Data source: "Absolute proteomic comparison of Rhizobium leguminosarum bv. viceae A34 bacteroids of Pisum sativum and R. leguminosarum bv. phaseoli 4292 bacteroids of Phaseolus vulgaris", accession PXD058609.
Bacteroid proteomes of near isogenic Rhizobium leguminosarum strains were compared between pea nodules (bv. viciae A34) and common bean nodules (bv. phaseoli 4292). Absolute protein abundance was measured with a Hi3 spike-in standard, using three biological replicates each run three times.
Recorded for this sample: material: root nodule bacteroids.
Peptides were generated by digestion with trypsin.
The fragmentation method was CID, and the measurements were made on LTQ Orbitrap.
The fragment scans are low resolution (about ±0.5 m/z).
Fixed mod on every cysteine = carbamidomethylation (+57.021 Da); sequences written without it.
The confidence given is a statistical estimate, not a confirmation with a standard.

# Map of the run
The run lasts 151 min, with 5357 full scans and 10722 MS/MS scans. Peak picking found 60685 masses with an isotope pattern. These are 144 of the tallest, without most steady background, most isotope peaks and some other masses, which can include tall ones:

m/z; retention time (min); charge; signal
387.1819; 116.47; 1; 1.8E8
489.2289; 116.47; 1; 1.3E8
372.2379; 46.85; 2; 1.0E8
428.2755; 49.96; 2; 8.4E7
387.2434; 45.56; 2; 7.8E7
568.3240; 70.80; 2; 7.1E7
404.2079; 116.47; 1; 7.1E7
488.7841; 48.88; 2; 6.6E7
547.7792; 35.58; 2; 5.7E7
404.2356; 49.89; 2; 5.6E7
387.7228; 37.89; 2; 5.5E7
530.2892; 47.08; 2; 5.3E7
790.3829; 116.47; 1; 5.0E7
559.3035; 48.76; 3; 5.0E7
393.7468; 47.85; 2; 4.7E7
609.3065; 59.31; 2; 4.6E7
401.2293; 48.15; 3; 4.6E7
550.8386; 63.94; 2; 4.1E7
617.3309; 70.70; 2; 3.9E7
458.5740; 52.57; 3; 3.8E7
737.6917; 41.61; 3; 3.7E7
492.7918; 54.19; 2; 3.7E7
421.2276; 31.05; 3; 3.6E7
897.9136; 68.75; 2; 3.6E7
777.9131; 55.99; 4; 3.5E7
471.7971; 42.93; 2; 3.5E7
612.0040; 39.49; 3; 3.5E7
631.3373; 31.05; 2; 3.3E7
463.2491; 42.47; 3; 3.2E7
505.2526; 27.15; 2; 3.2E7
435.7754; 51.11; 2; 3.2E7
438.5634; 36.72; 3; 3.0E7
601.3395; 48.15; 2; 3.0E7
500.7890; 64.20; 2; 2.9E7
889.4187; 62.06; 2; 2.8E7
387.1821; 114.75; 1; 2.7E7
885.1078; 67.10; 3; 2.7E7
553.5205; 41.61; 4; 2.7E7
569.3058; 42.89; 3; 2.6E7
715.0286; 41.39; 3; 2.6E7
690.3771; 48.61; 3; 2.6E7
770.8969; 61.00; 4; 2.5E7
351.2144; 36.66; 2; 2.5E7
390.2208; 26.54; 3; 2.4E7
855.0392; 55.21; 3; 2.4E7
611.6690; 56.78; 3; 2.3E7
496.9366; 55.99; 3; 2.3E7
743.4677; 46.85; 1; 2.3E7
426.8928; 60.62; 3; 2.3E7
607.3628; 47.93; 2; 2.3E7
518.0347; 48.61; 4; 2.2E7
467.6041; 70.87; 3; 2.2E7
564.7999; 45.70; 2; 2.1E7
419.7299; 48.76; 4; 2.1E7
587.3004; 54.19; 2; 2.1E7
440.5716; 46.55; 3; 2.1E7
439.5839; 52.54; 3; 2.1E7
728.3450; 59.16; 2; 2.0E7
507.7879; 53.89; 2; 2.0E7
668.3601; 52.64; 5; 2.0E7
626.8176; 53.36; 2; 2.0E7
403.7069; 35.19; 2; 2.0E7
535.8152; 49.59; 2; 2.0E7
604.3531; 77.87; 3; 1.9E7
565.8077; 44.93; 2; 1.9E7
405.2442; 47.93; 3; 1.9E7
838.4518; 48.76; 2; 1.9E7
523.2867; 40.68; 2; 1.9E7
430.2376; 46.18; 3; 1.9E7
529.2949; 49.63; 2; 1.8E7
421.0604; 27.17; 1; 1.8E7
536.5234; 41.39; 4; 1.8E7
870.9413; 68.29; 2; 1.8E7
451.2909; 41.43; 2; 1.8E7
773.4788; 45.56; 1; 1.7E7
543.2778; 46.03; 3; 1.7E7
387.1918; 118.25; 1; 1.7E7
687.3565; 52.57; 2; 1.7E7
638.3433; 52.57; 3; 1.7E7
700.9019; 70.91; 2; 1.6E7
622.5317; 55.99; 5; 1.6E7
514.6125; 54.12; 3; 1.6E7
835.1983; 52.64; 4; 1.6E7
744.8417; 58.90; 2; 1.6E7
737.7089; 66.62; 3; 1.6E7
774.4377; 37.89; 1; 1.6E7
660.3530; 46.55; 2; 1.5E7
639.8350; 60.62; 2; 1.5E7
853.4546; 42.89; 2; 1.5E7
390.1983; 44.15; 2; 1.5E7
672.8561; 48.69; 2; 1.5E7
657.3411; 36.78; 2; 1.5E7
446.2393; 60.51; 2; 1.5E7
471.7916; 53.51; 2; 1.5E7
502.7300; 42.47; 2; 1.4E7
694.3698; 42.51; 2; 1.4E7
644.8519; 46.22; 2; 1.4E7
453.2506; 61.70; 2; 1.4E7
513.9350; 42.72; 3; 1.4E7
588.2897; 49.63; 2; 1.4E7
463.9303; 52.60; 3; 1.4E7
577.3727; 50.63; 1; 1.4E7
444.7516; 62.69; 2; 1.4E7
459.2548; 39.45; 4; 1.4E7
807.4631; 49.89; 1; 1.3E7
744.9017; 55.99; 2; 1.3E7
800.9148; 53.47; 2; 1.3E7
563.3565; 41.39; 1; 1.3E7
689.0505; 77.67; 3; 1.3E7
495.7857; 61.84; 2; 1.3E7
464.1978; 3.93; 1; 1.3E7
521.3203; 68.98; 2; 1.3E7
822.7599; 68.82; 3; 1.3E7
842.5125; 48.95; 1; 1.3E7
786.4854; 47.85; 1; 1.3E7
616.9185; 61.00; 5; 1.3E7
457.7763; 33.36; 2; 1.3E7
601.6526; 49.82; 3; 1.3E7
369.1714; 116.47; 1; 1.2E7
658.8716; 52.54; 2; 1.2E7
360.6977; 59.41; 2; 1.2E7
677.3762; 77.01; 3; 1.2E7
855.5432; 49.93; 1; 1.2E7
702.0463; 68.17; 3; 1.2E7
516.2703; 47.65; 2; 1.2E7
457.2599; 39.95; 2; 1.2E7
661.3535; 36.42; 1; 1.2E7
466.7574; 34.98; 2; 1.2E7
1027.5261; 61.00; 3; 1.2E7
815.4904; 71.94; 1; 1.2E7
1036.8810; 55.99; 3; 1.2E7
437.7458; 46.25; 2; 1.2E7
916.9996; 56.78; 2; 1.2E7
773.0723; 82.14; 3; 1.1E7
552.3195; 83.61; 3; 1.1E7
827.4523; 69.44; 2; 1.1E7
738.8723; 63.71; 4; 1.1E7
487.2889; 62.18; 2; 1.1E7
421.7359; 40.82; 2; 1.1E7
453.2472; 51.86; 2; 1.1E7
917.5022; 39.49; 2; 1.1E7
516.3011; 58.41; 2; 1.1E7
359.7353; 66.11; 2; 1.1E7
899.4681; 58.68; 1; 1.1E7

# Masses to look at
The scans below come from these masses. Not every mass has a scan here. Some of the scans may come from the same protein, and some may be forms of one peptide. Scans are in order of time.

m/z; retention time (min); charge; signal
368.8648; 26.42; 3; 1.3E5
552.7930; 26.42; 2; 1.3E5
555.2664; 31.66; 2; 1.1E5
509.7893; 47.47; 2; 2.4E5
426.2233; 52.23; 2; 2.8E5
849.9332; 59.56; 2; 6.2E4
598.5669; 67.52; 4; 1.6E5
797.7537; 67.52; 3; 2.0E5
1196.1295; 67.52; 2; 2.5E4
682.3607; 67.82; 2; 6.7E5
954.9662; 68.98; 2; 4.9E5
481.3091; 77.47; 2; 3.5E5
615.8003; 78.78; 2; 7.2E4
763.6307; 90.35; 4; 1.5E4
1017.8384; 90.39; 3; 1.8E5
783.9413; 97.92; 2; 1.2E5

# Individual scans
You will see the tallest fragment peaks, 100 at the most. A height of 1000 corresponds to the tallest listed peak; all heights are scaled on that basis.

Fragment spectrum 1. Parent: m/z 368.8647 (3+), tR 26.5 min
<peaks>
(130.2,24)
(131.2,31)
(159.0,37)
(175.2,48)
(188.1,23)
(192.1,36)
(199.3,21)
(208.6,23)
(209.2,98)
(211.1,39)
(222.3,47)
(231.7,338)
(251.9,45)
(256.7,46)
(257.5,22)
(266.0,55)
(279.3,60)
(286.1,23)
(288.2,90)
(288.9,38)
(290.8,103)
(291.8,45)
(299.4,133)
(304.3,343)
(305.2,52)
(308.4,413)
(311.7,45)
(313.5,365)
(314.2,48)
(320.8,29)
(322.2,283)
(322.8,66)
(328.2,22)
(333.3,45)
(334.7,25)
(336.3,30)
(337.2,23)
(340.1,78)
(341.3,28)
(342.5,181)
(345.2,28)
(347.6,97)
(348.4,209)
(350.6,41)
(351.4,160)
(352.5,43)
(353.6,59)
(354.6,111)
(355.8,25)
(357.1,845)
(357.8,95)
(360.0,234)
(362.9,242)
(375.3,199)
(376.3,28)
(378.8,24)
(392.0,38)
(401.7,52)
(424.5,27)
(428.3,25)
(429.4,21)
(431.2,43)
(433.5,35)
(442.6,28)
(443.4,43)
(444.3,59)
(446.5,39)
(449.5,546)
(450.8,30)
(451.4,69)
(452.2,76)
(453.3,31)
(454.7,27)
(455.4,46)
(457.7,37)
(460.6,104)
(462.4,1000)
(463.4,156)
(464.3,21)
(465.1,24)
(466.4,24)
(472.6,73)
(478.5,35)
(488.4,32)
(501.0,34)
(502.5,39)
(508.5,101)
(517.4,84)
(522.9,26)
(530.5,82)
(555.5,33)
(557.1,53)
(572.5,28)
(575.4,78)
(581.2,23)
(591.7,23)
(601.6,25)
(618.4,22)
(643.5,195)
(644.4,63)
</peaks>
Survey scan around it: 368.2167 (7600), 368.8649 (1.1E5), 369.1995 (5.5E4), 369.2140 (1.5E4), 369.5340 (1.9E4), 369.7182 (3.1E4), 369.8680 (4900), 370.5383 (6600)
Interpreted peaks: 175.2 y1 +R, 304.3 y2 +E, 375.3 y3 +A, 462.4 y4 +S, 231.7 y4++, 575.4 y5 +L, 288.2 y5++, 460.6 y8++ +RTS, 517.4 y9++ +N, 443.4 b4, 530.5 b5 +S, 643.5 b6 +L, 322.2 b6++, 508.5 y9-H2O++, 313.5 b6-H2O++, 362.9 precursor-H2O+++, 376.3 y3 13C, 463.4 y4 13C
Top candidate: ANRTSLSAER (confidence 99%)
Source protein: 2-dehydro-3-deoxyphosphooctonate aldolase (kdsA, A0A154IDV6)

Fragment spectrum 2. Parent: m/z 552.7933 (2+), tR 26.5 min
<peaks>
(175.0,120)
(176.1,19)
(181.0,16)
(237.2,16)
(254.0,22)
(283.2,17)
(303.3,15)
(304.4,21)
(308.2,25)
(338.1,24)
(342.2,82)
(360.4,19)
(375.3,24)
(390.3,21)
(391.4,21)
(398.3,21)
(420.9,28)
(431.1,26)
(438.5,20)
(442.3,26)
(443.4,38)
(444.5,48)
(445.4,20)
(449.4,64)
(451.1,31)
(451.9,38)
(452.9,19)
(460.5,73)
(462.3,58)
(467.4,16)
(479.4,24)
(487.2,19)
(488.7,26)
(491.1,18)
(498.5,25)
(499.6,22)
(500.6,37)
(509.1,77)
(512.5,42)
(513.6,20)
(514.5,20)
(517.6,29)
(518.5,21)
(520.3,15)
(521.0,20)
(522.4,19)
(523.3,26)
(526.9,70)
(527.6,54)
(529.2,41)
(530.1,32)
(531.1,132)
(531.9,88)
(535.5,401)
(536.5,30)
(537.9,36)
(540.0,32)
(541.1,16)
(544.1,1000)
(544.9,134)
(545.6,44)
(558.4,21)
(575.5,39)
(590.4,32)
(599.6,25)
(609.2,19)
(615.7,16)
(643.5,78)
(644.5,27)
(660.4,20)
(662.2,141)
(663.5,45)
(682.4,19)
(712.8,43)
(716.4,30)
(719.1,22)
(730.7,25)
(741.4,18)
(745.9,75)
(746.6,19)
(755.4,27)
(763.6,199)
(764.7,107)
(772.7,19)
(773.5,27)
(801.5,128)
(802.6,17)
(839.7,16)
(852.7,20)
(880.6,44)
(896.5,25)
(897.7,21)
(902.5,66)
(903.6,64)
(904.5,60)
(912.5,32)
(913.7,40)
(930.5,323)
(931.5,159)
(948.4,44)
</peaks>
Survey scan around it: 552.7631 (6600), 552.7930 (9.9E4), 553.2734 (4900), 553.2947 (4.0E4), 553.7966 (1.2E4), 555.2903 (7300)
Same neutral mass as scan 1, in a different charge state and at about the same time. The peaks in common include that scan's b4, b6, y1, y3, y4 and y5.
Interpreted peaks: 175.0 y1 +R, 375.3 y3 +AE, 462.3 y4 +S, 575.5 y5 +L, 662.2 y6 +S, 763.6 y7 +T, 342.2 b3 +ANR, 443.4 b4 +T, 643.5 b6 +SL, 801.5 b8 +SA, 930.5 b9 +E, 558.4 y5-NH3, 912.5 b9-H2O, 544.1 precursor-H2O++, 764.7 y7 13C, 802.6 b8 13C, 931.5 b9 13C
Top candidate: ANRTSLSAER (confidence 99%)
Source protein: 2-dehydro-3-deoxyphosphooctonate aldolase (kdsA, A0A154IDV6)

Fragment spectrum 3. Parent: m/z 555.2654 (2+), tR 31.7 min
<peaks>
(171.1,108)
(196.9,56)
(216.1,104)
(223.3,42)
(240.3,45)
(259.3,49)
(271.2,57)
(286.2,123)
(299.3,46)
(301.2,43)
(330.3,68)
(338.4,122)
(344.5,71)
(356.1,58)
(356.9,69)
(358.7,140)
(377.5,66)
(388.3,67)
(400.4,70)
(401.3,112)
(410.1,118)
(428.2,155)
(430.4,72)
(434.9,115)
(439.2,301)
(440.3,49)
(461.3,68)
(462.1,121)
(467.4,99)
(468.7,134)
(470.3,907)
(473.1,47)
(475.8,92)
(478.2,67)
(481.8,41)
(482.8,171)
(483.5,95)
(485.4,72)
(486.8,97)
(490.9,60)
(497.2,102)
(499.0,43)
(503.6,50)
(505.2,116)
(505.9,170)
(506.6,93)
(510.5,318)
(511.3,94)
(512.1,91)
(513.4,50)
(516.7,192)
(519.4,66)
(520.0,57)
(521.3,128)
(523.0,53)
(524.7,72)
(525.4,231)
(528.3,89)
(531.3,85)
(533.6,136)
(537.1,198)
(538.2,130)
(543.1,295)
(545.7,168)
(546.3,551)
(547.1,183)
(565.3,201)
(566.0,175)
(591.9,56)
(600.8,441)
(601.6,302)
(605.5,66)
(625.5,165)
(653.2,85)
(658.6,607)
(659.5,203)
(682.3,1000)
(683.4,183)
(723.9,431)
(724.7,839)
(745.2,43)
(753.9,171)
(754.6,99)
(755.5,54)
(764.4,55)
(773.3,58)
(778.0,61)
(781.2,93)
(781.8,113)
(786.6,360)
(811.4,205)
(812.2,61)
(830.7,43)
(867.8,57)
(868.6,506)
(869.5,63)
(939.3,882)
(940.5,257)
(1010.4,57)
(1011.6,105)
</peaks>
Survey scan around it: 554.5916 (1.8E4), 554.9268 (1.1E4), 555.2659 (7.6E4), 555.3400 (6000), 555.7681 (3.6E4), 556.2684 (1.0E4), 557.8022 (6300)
Interpreted peaks: 439.2 y3 +TYR, 682.3 y6 +GDA, 811.4 y7 +E, 868.6 y8 +G, 434.9 y8++, 939.3 y9 +A, 470.3 y9++, 1010.4 y10 +A, 505.9 y10++, 171.1 b2 +VA, 299.3 b4 +AG, 428.2 b5 +E, 485.4 b6 +G, 410.1 b5-H2O, 653.2 b8-H2O, 271.2 a4, 546.3 precursor-H2O++, 440.3 y3 13C, 683.4 y6 13C, 812.2 y7 13C, 869.5 y8 13C, 940.5 y9 13C
Top candidate: VAAGEGDATYR (confidence 99%)
Source protein: Leucine--tRNA ligase (leuS, B5ZV40)

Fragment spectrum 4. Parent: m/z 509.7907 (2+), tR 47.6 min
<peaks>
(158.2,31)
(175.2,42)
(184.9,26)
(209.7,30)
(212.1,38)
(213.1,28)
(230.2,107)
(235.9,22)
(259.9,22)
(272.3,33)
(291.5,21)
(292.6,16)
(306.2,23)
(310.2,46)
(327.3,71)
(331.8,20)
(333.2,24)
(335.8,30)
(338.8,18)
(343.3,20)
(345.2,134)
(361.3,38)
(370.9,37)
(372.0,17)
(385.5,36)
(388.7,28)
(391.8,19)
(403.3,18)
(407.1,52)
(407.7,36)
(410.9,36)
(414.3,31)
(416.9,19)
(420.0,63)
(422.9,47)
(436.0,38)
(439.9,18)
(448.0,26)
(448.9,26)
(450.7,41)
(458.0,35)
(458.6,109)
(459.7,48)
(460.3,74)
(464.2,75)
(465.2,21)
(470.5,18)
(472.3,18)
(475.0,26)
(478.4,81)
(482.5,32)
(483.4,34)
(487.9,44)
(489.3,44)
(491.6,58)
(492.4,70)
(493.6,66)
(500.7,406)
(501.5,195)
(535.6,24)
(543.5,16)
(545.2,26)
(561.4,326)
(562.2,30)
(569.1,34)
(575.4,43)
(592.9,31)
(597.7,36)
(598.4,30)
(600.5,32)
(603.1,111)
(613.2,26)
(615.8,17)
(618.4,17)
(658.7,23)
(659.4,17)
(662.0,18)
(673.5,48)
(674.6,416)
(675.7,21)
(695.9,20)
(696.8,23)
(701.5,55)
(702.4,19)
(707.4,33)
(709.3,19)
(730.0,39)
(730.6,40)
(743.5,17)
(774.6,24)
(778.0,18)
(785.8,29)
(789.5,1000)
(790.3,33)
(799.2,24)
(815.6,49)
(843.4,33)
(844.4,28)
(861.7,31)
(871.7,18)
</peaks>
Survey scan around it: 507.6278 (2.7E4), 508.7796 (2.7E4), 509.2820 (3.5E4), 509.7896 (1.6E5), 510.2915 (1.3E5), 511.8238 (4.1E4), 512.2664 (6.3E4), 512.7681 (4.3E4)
Interpreted peaks: 175.2 y1 +R, 361.3 y2 +W, 460.3 y3 +V, 561.4 y4 +T, 674.6 y5 +I, 789.5 y6 +D, 230.2 b2 +TK, 345.2 b3 +D, 158.2 y1-NH3, 500.7 precursor-H2O++, 675.7 y5 13C, 790.3 y6 13C
Top candidate: TKDITVWR (confidence 99%)
Source protein: 4-hydroxyphenylpyruvate dioxygenase (A4U53_09565, A0A179BB31)

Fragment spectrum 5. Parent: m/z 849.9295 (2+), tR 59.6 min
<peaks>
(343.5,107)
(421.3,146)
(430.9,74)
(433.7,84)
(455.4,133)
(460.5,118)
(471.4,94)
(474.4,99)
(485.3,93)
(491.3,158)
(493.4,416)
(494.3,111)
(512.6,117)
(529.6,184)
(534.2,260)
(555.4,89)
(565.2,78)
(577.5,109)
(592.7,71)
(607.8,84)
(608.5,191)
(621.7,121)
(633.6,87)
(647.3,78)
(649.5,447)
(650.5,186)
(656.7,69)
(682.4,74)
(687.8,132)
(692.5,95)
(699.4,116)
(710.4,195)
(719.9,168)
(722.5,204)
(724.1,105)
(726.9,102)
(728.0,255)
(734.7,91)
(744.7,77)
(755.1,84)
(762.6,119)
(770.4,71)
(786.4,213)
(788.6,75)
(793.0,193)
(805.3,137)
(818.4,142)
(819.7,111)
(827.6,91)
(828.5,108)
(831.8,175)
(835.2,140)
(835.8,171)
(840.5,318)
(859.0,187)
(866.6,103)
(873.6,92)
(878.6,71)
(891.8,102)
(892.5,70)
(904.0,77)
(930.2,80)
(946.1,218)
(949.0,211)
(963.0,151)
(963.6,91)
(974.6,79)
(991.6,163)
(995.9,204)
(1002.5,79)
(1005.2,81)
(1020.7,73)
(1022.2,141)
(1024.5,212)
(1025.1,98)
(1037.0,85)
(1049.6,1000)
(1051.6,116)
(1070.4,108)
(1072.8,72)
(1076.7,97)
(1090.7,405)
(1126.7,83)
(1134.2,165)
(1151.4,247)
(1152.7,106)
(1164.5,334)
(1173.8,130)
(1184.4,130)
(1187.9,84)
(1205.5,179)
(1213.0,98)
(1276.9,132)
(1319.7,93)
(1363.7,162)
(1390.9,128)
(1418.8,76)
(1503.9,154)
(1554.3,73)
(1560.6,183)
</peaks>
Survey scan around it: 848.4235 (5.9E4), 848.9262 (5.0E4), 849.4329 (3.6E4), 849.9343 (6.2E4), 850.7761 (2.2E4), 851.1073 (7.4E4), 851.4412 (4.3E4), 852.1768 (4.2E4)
Interpreted peaks: 493.4 y5, 608.5 y6 +D, 1049.6 y11, 1164.5 y12 +D, 1390.9 y14 +LI, 1503.9 y15 +I, 421.3 b4, 534.2 b5 +I, 649.5 b6 +D, 892.5 b9 +GEG, 991.6 b10 +V, 1090.7 b11 +V, 1205.5 b12 +D, 1319.7 b14 +GG, 788.6 y8-H2O, 1072.8 b11-H2O, 840.5 precursor-H2O++, 494.3 y5 13C, 650.5 b6 13C
Top candidate: HGILIDGEGVVDGGMTK at M+1 (confidence 99%)
Source protein: 4-hydroxyphenylpyruvate dioxygenase (A4U53_09565, A0A179BB31)

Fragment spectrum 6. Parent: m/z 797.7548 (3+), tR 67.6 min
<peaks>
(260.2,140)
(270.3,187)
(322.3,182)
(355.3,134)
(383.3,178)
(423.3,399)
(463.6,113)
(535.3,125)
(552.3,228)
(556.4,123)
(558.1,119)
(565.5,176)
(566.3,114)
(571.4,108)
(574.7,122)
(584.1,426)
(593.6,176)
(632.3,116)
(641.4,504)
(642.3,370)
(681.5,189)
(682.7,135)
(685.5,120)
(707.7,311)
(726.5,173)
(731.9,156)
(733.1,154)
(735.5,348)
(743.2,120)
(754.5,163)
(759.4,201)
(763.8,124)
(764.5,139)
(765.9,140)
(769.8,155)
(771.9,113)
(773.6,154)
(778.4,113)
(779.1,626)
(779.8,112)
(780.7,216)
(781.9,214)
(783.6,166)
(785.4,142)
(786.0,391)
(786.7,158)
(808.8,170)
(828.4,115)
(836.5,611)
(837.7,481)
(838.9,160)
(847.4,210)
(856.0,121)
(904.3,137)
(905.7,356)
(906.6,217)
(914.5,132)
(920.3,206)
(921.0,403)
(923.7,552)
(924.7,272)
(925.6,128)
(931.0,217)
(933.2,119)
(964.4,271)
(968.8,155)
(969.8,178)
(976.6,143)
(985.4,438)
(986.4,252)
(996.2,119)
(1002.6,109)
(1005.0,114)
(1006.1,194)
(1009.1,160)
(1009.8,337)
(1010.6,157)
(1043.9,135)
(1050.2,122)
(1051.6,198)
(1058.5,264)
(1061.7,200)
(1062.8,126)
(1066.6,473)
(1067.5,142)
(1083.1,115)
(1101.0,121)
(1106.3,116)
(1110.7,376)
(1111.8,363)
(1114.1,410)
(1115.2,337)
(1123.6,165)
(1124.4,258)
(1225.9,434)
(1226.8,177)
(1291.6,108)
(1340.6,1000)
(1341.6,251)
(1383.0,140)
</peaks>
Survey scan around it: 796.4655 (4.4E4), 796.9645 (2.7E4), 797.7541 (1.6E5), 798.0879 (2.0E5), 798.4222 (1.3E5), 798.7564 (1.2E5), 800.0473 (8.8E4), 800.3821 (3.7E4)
Interpreted peaks: 260.2 y2 +LK, 423.3 y3 +Y, 552.3 y4 +E, 681.5 y5 +E, 1009.8 y8 +SQI, 1110.7 y9 +T, 1225.9 y10 +D, 1340.6 y11 +D, 1061.7 y18++, 270.3 b2 +IR, 383.3 b3 +I, 593.6 b5 +PL, 707.7 b6 +N, 836.5 b7 +E, 923.7 b8 +S, 584.1 b10++ +KD, 641.4 b11++ +D, 1383.0 b12 +T, 856.0 b15++ +SQI, 921.0 b16++ +E, 985.4 b17++ +E, 1066.6 b18++ +Y, 905.7 b8-H2O or y7-NH3, 924.7 b8 13C, 1226.8 y10 13C, 1341.6 y11 13C
Top candidate: IRIPLNESKDDTSQIEEYLK (confidence 99%)
Source protein: 4-hydroxyphenylpyruvate dioxygenase (A4U53_09565, A0A179BB31)

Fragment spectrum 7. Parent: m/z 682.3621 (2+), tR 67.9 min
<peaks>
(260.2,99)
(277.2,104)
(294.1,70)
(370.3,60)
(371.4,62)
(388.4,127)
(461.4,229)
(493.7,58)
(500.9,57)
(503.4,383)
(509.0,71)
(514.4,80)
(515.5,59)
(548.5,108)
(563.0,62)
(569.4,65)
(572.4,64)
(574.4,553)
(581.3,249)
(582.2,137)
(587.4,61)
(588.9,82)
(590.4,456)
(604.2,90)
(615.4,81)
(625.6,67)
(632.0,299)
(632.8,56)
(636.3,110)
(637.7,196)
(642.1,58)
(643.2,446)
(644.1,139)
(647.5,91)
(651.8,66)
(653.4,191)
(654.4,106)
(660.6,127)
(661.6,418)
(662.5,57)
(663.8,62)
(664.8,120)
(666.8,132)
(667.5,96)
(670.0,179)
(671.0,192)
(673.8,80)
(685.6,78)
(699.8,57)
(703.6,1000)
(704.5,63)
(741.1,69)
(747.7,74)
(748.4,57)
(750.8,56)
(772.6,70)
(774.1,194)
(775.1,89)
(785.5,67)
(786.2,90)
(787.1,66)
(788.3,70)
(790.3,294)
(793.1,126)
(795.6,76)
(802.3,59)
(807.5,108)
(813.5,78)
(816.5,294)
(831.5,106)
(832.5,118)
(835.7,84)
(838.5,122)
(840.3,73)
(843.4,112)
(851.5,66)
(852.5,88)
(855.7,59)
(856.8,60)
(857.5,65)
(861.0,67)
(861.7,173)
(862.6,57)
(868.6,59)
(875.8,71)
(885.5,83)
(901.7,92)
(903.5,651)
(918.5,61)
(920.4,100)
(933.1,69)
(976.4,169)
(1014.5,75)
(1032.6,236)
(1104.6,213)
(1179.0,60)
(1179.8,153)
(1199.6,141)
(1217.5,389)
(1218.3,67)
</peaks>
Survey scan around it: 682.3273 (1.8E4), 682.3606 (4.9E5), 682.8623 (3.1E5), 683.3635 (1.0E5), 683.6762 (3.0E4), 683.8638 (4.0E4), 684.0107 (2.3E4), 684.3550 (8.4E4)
Interpreted peaks: 260.2 y2 +IK, 388.4 y3 +Q, 503.4 y4 +D, 574.4 y5 +A, 703.6 y6 +E, 816.5 y7 +I, 903.5 y8 +S, 1032.6 y9 +E, 1179.8 y10 +F, 590.4 y10++, 461.4 b4, 548.5 b5 +S, 661.6 b6 +I, 790.3 b7 +E, 861.7 b8 +A, 976.4 b9 +D, 1104.6 b10 +Q, 1217.5 b11 +I, 370.3 y3-H2O, 371.4 y3-NH3, 685.6 y6-H2O, 885.5 y8-H2O, 772.6 b7-H2O, 843.4 b8-H2O, 1199.6 b11-H2O, 662.5 b6 13C, 704.5 y6 13C, 862.6 b8 13C
Top candidate: ALFESIEADQIK (confidence 99%)
Source protein: 4-hydroxyphenylpyruvate dioxygenase (A4U53_09565, A0A179BB31)

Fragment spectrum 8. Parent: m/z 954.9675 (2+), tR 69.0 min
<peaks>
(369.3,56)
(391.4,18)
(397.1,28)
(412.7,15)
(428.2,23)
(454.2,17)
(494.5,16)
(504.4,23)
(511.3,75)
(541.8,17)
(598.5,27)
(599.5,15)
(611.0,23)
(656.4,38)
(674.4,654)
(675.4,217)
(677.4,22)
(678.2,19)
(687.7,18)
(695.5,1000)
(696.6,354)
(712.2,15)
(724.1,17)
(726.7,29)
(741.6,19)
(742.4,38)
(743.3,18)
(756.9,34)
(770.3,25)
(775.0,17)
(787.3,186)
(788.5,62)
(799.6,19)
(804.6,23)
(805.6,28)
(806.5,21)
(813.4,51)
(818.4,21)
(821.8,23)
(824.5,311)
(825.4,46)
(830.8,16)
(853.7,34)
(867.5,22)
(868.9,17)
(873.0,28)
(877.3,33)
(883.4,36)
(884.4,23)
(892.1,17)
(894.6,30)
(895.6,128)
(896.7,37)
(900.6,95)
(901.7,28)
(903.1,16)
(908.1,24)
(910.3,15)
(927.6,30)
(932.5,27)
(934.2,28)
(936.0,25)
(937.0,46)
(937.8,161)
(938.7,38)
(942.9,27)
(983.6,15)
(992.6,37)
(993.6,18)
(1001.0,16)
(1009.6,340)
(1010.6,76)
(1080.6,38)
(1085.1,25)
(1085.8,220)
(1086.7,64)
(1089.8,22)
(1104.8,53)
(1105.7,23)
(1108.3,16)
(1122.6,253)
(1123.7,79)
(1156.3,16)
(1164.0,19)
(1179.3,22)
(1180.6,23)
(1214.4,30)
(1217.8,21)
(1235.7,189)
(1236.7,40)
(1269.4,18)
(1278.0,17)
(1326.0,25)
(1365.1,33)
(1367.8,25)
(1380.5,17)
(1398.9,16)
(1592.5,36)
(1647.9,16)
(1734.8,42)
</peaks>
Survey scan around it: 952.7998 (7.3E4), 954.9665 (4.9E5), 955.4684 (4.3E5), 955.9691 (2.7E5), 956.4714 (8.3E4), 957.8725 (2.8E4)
Interpreted peaks: 598.5 y6, 695.5 y7 +P, 824.5 y8 +E, 895.6 y9 +A, 1009.6 y10 +N, 1122.6 y11 +L, 1235.7 y12 +L, 511.3 b5, 674.4 b6 +Y, 787.3 b7 +L, 900.6 b8 +L, 1085.8 b10 +NA, 1734.8 b17, 677.4 y7-H2O, 992.6 y10-NH3, 656.4 b6-H2O, 369.3 a4, 675.4 b6 13C, 696.6 y7 13C, 788.5 b7 13C, 825.4 y8 13C, 896.7 y9 13C, 901.7 b8 13C, 993.6 y10-NH3 13C, 1010.6 y10 13C, 1086.7 b10 13C, 1123.7 y11 13C, 1236.7 y12 13C
Top candidate: (pyro)-QGDINYLLNAEPGSHAAR (confidence 50%) or (pyro)-QGDINYILNAEPGSHAAR (confidence 50%)
These differ only by I and L, which have the same mass.
Source protein: 4-hydroxyphenylpyruvate dioxygenase (A4U53_09565, A0A179BB31)

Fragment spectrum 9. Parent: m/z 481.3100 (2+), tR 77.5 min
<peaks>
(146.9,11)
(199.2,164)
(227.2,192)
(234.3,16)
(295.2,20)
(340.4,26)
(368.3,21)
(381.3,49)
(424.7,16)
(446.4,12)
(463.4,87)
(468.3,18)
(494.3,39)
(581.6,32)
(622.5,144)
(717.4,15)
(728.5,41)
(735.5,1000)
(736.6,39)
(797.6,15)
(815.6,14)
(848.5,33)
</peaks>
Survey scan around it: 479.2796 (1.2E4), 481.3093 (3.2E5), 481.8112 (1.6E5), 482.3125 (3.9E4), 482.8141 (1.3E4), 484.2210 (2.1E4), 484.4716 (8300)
Interpreted peaks: 234.3 y2 +SK, 381.3 y3 +F, 494.3 y4 +I, 622.5 y5 +Q, 735.5 y6 +L, 368.3 y6++, 848.5 y7 +L, 227.2 b2 +IL, 340.4 b3 +L, 581.6 b5 +QI, 728.5 b6 +F, 815.6 b7 +S, 797.6 b7-H2O, 199.2 a2, 736.6 y6 13C
Top candidate: ILLQIFSK (confidence 99%)
Source protein: 4-hydroxyphenylpyruvate dioxygenase (A4U53_09565, A0A179BB31)

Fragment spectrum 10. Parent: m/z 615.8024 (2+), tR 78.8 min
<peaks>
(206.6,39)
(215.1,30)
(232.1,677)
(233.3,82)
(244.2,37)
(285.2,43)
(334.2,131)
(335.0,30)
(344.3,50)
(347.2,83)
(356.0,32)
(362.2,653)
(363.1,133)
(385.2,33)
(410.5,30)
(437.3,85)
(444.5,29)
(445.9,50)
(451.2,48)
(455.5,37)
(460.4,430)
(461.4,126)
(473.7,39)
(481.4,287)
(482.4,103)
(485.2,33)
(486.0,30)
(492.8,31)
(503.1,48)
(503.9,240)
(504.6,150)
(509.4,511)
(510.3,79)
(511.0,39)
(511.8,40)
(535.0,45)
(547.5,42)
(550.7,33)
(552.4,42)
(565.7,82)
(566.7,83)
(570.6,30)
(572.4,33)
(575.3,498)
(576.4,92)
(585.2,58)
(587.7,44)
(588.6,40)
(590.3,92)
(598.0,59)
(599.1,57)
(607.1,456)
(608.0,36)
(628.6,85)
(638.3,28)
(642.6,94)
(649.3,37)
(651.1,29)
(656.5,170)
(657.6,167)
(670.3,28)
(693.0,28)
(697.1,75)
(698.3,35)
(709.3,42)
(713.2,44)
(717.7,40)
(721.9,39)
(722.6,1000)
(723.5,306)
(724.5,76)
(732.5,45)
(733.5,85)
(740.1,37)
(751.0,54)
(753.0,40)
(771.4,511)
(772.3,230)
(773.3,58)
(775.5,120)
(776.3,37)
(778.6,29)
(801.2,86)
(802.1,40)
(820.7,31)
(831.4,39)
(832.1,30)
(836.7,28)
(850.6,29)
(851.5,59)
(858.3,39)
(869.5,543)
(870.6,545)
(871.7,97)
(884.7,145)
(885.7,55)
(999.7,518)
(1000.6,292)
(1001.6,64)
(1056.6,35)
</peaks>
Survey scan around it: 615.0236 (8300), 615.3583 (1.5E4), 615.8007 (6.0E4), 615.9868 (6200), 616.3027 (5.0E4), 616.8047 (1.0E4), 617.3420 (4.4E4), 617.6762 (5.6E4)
Interpreted peaks: 232.1 y2 +GR, 347.2 y3 +D, 460.4 y4 +I, 575.3 y5 +D, 722.6 y6 +F, 869.5 y7 +F, 503.9 y8++ +H, 509.4 b4, 656.5 b5 +F, 771.4 b6 +D, 884.7 b7 +I, 999.7 b8 +D, 1056.6 b9 +G, 851.5 y7-H2O, 344.3 b3-H2O, 334.2 a3, 481.4 a4, 362.2 b3 or y6++, 607.1 precursor-H2O++, 461.4 y4 13C, 510.3 b4 13C, 576.4 y5 13C, 723.5 y6 13C, 772.3 b6 13C, 885.7 b7 13C, 1000.6 b8 13C
Top candidate: (pyro)-QIHFFDIDGR (confidence 99%)
Source protein: 4-hydroxyphenylpyruvate dioxygenase (A4U53_09565, A0A179BB31)

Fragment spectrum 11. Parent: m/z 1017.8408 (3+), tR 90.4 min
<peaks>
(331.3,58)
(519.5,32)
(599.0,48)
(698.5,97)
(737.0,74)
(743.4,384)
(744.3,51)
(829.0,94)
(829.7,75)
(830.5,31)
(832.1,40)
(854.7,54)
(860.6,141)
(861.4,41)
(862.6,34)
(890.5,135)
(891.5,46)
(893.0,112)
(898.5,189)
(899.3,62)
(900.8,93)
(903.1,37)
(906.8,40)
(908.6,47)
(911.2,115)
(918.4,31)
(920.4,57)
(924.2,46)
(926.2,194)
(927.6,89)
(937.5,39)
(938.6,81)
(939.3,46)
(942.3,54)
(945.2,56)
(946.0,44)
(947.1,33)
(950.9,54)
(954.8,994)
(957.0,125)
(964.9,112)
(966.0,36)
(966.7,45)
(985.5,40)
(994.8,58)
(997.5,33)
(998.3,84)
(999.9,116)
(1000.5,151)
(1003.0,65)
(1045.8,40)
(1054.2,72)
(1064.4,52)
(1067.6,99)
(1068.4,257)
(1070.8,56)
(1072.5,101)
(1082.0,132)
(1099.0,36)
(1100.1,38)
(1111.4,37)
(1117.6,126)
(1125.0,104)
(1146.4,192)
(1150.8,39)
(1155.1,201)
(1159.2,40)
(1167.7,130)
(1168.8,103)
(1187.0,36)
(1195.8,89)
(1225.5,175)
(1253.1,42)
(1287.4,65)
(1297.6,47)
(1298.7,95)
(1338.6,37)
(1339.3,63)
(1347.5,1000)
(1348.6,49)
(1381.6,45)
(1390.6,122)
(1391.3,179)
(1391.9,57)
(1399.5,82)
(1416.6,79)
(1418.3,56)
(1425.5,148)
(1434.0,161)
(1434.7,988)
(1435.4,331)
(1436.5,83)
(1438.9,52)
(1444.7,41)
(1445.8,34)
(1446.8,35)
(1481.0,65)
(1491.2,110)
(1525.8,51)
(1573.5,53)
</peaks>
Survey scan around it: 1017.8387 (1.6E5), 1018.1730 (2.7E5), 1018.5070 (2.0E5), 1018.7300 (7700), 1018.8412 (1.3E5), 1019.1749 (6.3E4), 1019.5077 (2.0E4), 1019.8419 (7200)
Interpreted peaks: 331.3 y3 +LAK, 743.4 y8, 890.5 y9 +F, 1195.8 y12 +ASF, 832.1 y17++, 860.6 y18++ +G, 926.2 y19++ +M, 954.8 y20++ +G, 1067.6 y22++ +IL, 1167.7 y24++ +TV, 1225.5 y25++ +D, 1298.7 y26++ +F, 1347.5 y27++ +P, 1390.6 y28++ +S, 927.6 y28+++, 1491.2 y30++ +IS, 918.4 b9, 1446.8 b15, 964.9 b20++, 1082.0 b22++ +SF, 1155.1 b23++ +F, 1425.5 y29-H2O++, 1072.5 b22-H2O++, 1434.0 y14 or y29++, 744.3 y8 13C, 891.5 y9 13C
Top candidate: AISSPFDTVILGMGGDGHTASFFPGGSNLAK (confidence 99%)
Source protein: 6-phosphogluconolactonase (pgl, A0A2K9YXX6)

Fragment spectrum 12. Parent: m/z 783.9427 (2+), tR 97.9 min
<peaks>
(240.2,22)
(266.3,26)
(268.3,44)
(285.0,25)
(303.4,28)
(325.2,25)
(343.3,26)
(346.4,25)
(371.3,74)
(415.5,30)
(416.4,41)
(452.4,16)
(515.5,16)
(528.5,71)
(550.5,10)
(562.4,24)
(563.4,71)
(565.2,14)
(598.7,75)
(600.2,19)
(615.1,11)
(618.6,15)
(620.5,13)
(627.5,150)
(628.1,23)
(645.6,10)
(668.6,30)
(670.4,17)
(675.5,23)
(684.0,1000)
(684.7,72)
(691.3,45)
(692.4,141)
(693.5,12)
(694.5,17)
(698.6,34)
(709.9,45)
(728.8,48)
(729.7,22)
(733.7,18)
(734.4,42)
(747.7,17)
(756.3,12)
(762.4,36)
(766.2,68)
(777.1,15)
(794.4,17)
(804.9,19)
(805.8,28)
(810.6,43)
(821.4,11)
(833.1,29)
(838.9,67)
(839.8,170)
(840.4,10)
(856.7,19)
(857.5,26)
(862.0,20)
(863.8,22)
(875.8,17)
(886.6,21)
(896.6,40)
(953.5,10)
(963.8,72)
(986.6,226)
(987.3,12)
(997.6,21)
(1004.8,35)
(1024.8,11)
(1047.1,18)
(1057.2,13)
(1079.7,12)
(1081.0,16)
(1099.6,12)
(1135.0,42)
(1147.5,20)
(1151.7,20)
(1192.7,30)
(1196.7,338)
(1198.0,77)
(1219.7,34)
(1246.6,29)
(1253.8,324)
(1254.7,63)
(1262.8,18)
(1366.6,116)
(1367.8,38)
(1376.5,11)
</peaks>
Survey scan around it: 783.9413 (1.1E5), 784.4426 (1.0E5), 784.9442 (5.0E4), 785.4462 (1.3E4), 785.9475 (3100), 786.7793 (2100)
Interpreted peaks: 416.4 y3 +IQR, 692.4 y5 +EF, 839.8 y6 +F, 986.6 y7 +F, 1196.7 y9 +PI, 1253.8 y10 +G, 627.5 y10++, 684.0 y11++ +I, 371.3 b4, 1151.7 b10, 857.5 b8-H2O, 343.3 a4, 693.5 y5 13C, 1254.7 y10 13C
Top candidate: TVIGPIFFEFIQR (confidence 99%)
Source protein: 4-hydroxyphenylpyruvate dioxygenase (A4U53_09565, A0A179BB31)

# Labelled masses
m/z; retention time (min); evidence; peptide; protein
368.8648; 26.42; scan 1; ANRTSLSAER; kdsA
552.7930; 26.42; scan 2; ANRTSLSAER; kdsA
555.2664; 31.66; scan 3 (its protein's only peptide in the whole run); VAAGEGDATYR; leuS (rests on one peptide)
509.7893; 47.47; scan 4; TKDITVWR; 4-hydroxyphenylpyruvate dioxygenase (A0A179BB31)
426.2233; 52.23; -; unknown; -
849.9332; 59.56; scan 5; HGILIDGEGVVDGGMTK at M+1; 4-hydroxyphenylpyruvate dioxygenase (A0A179BB31)
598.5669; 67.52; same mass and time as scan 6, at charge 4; IRIPLNESKDDTSQIEEYLK; 4-hydroxyphenylpyruvate dioxygenase (A0A179BB31)
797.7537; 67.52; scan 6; IRIPLNESKDDTSQIEEYLK; 4-hydroxyphenylpyruvate dioxygenase (A0A179BB31)
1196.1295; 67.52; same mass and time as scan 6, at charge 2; IRIPLNESKDDTSQIEEYLK; 4-hydroxyphenylpyruvate dioxygenase (A0A179BB31)
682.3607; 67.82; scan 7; ALFESIEADQIK; 4-hydroxyphenylpyruvate dioxygenase (A0A179BB31)
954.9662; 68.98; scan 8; (pyro)-QGDINYLLNAEPGSHAAR (I or L uncertain); 4-hydroxyphenylpyruvate dioxygenase (A0A179BB31)
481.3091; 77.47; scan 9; ILLQIFSK; 4-hydroxyphenylpyruvate dioxygenase (A0A179BB31)
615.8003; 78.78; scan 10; (pyro)-QIHFFDIDGR; 4-hydroxyphenylpyruvate dioxygenase (A0A179BB31)
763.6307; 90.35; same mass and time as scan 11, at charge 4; AISSPFDTVILGMGGDGHTASFFPGGSNLAK; pgl
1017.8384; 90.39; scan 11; AISSPFDTVILGMGGDGHTASFFPGGSNLAK; pgl
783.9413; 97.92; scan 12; TVIGPIFFEFIQR; 4-hydroxyphenylpyruvate dioxygenase (A0A179BB31)

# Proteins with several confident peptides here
- Scans 4, 5, 6, 7, 8, 9, 10 and 12: 8 peptides of 4-hydroxyphenylpyruvate dioxygenase (A4U53_09565, A0A179BB31). These scans cover residues 54-79, 195-204, 220-239, 299-336 and 349-360 of its 369 residues.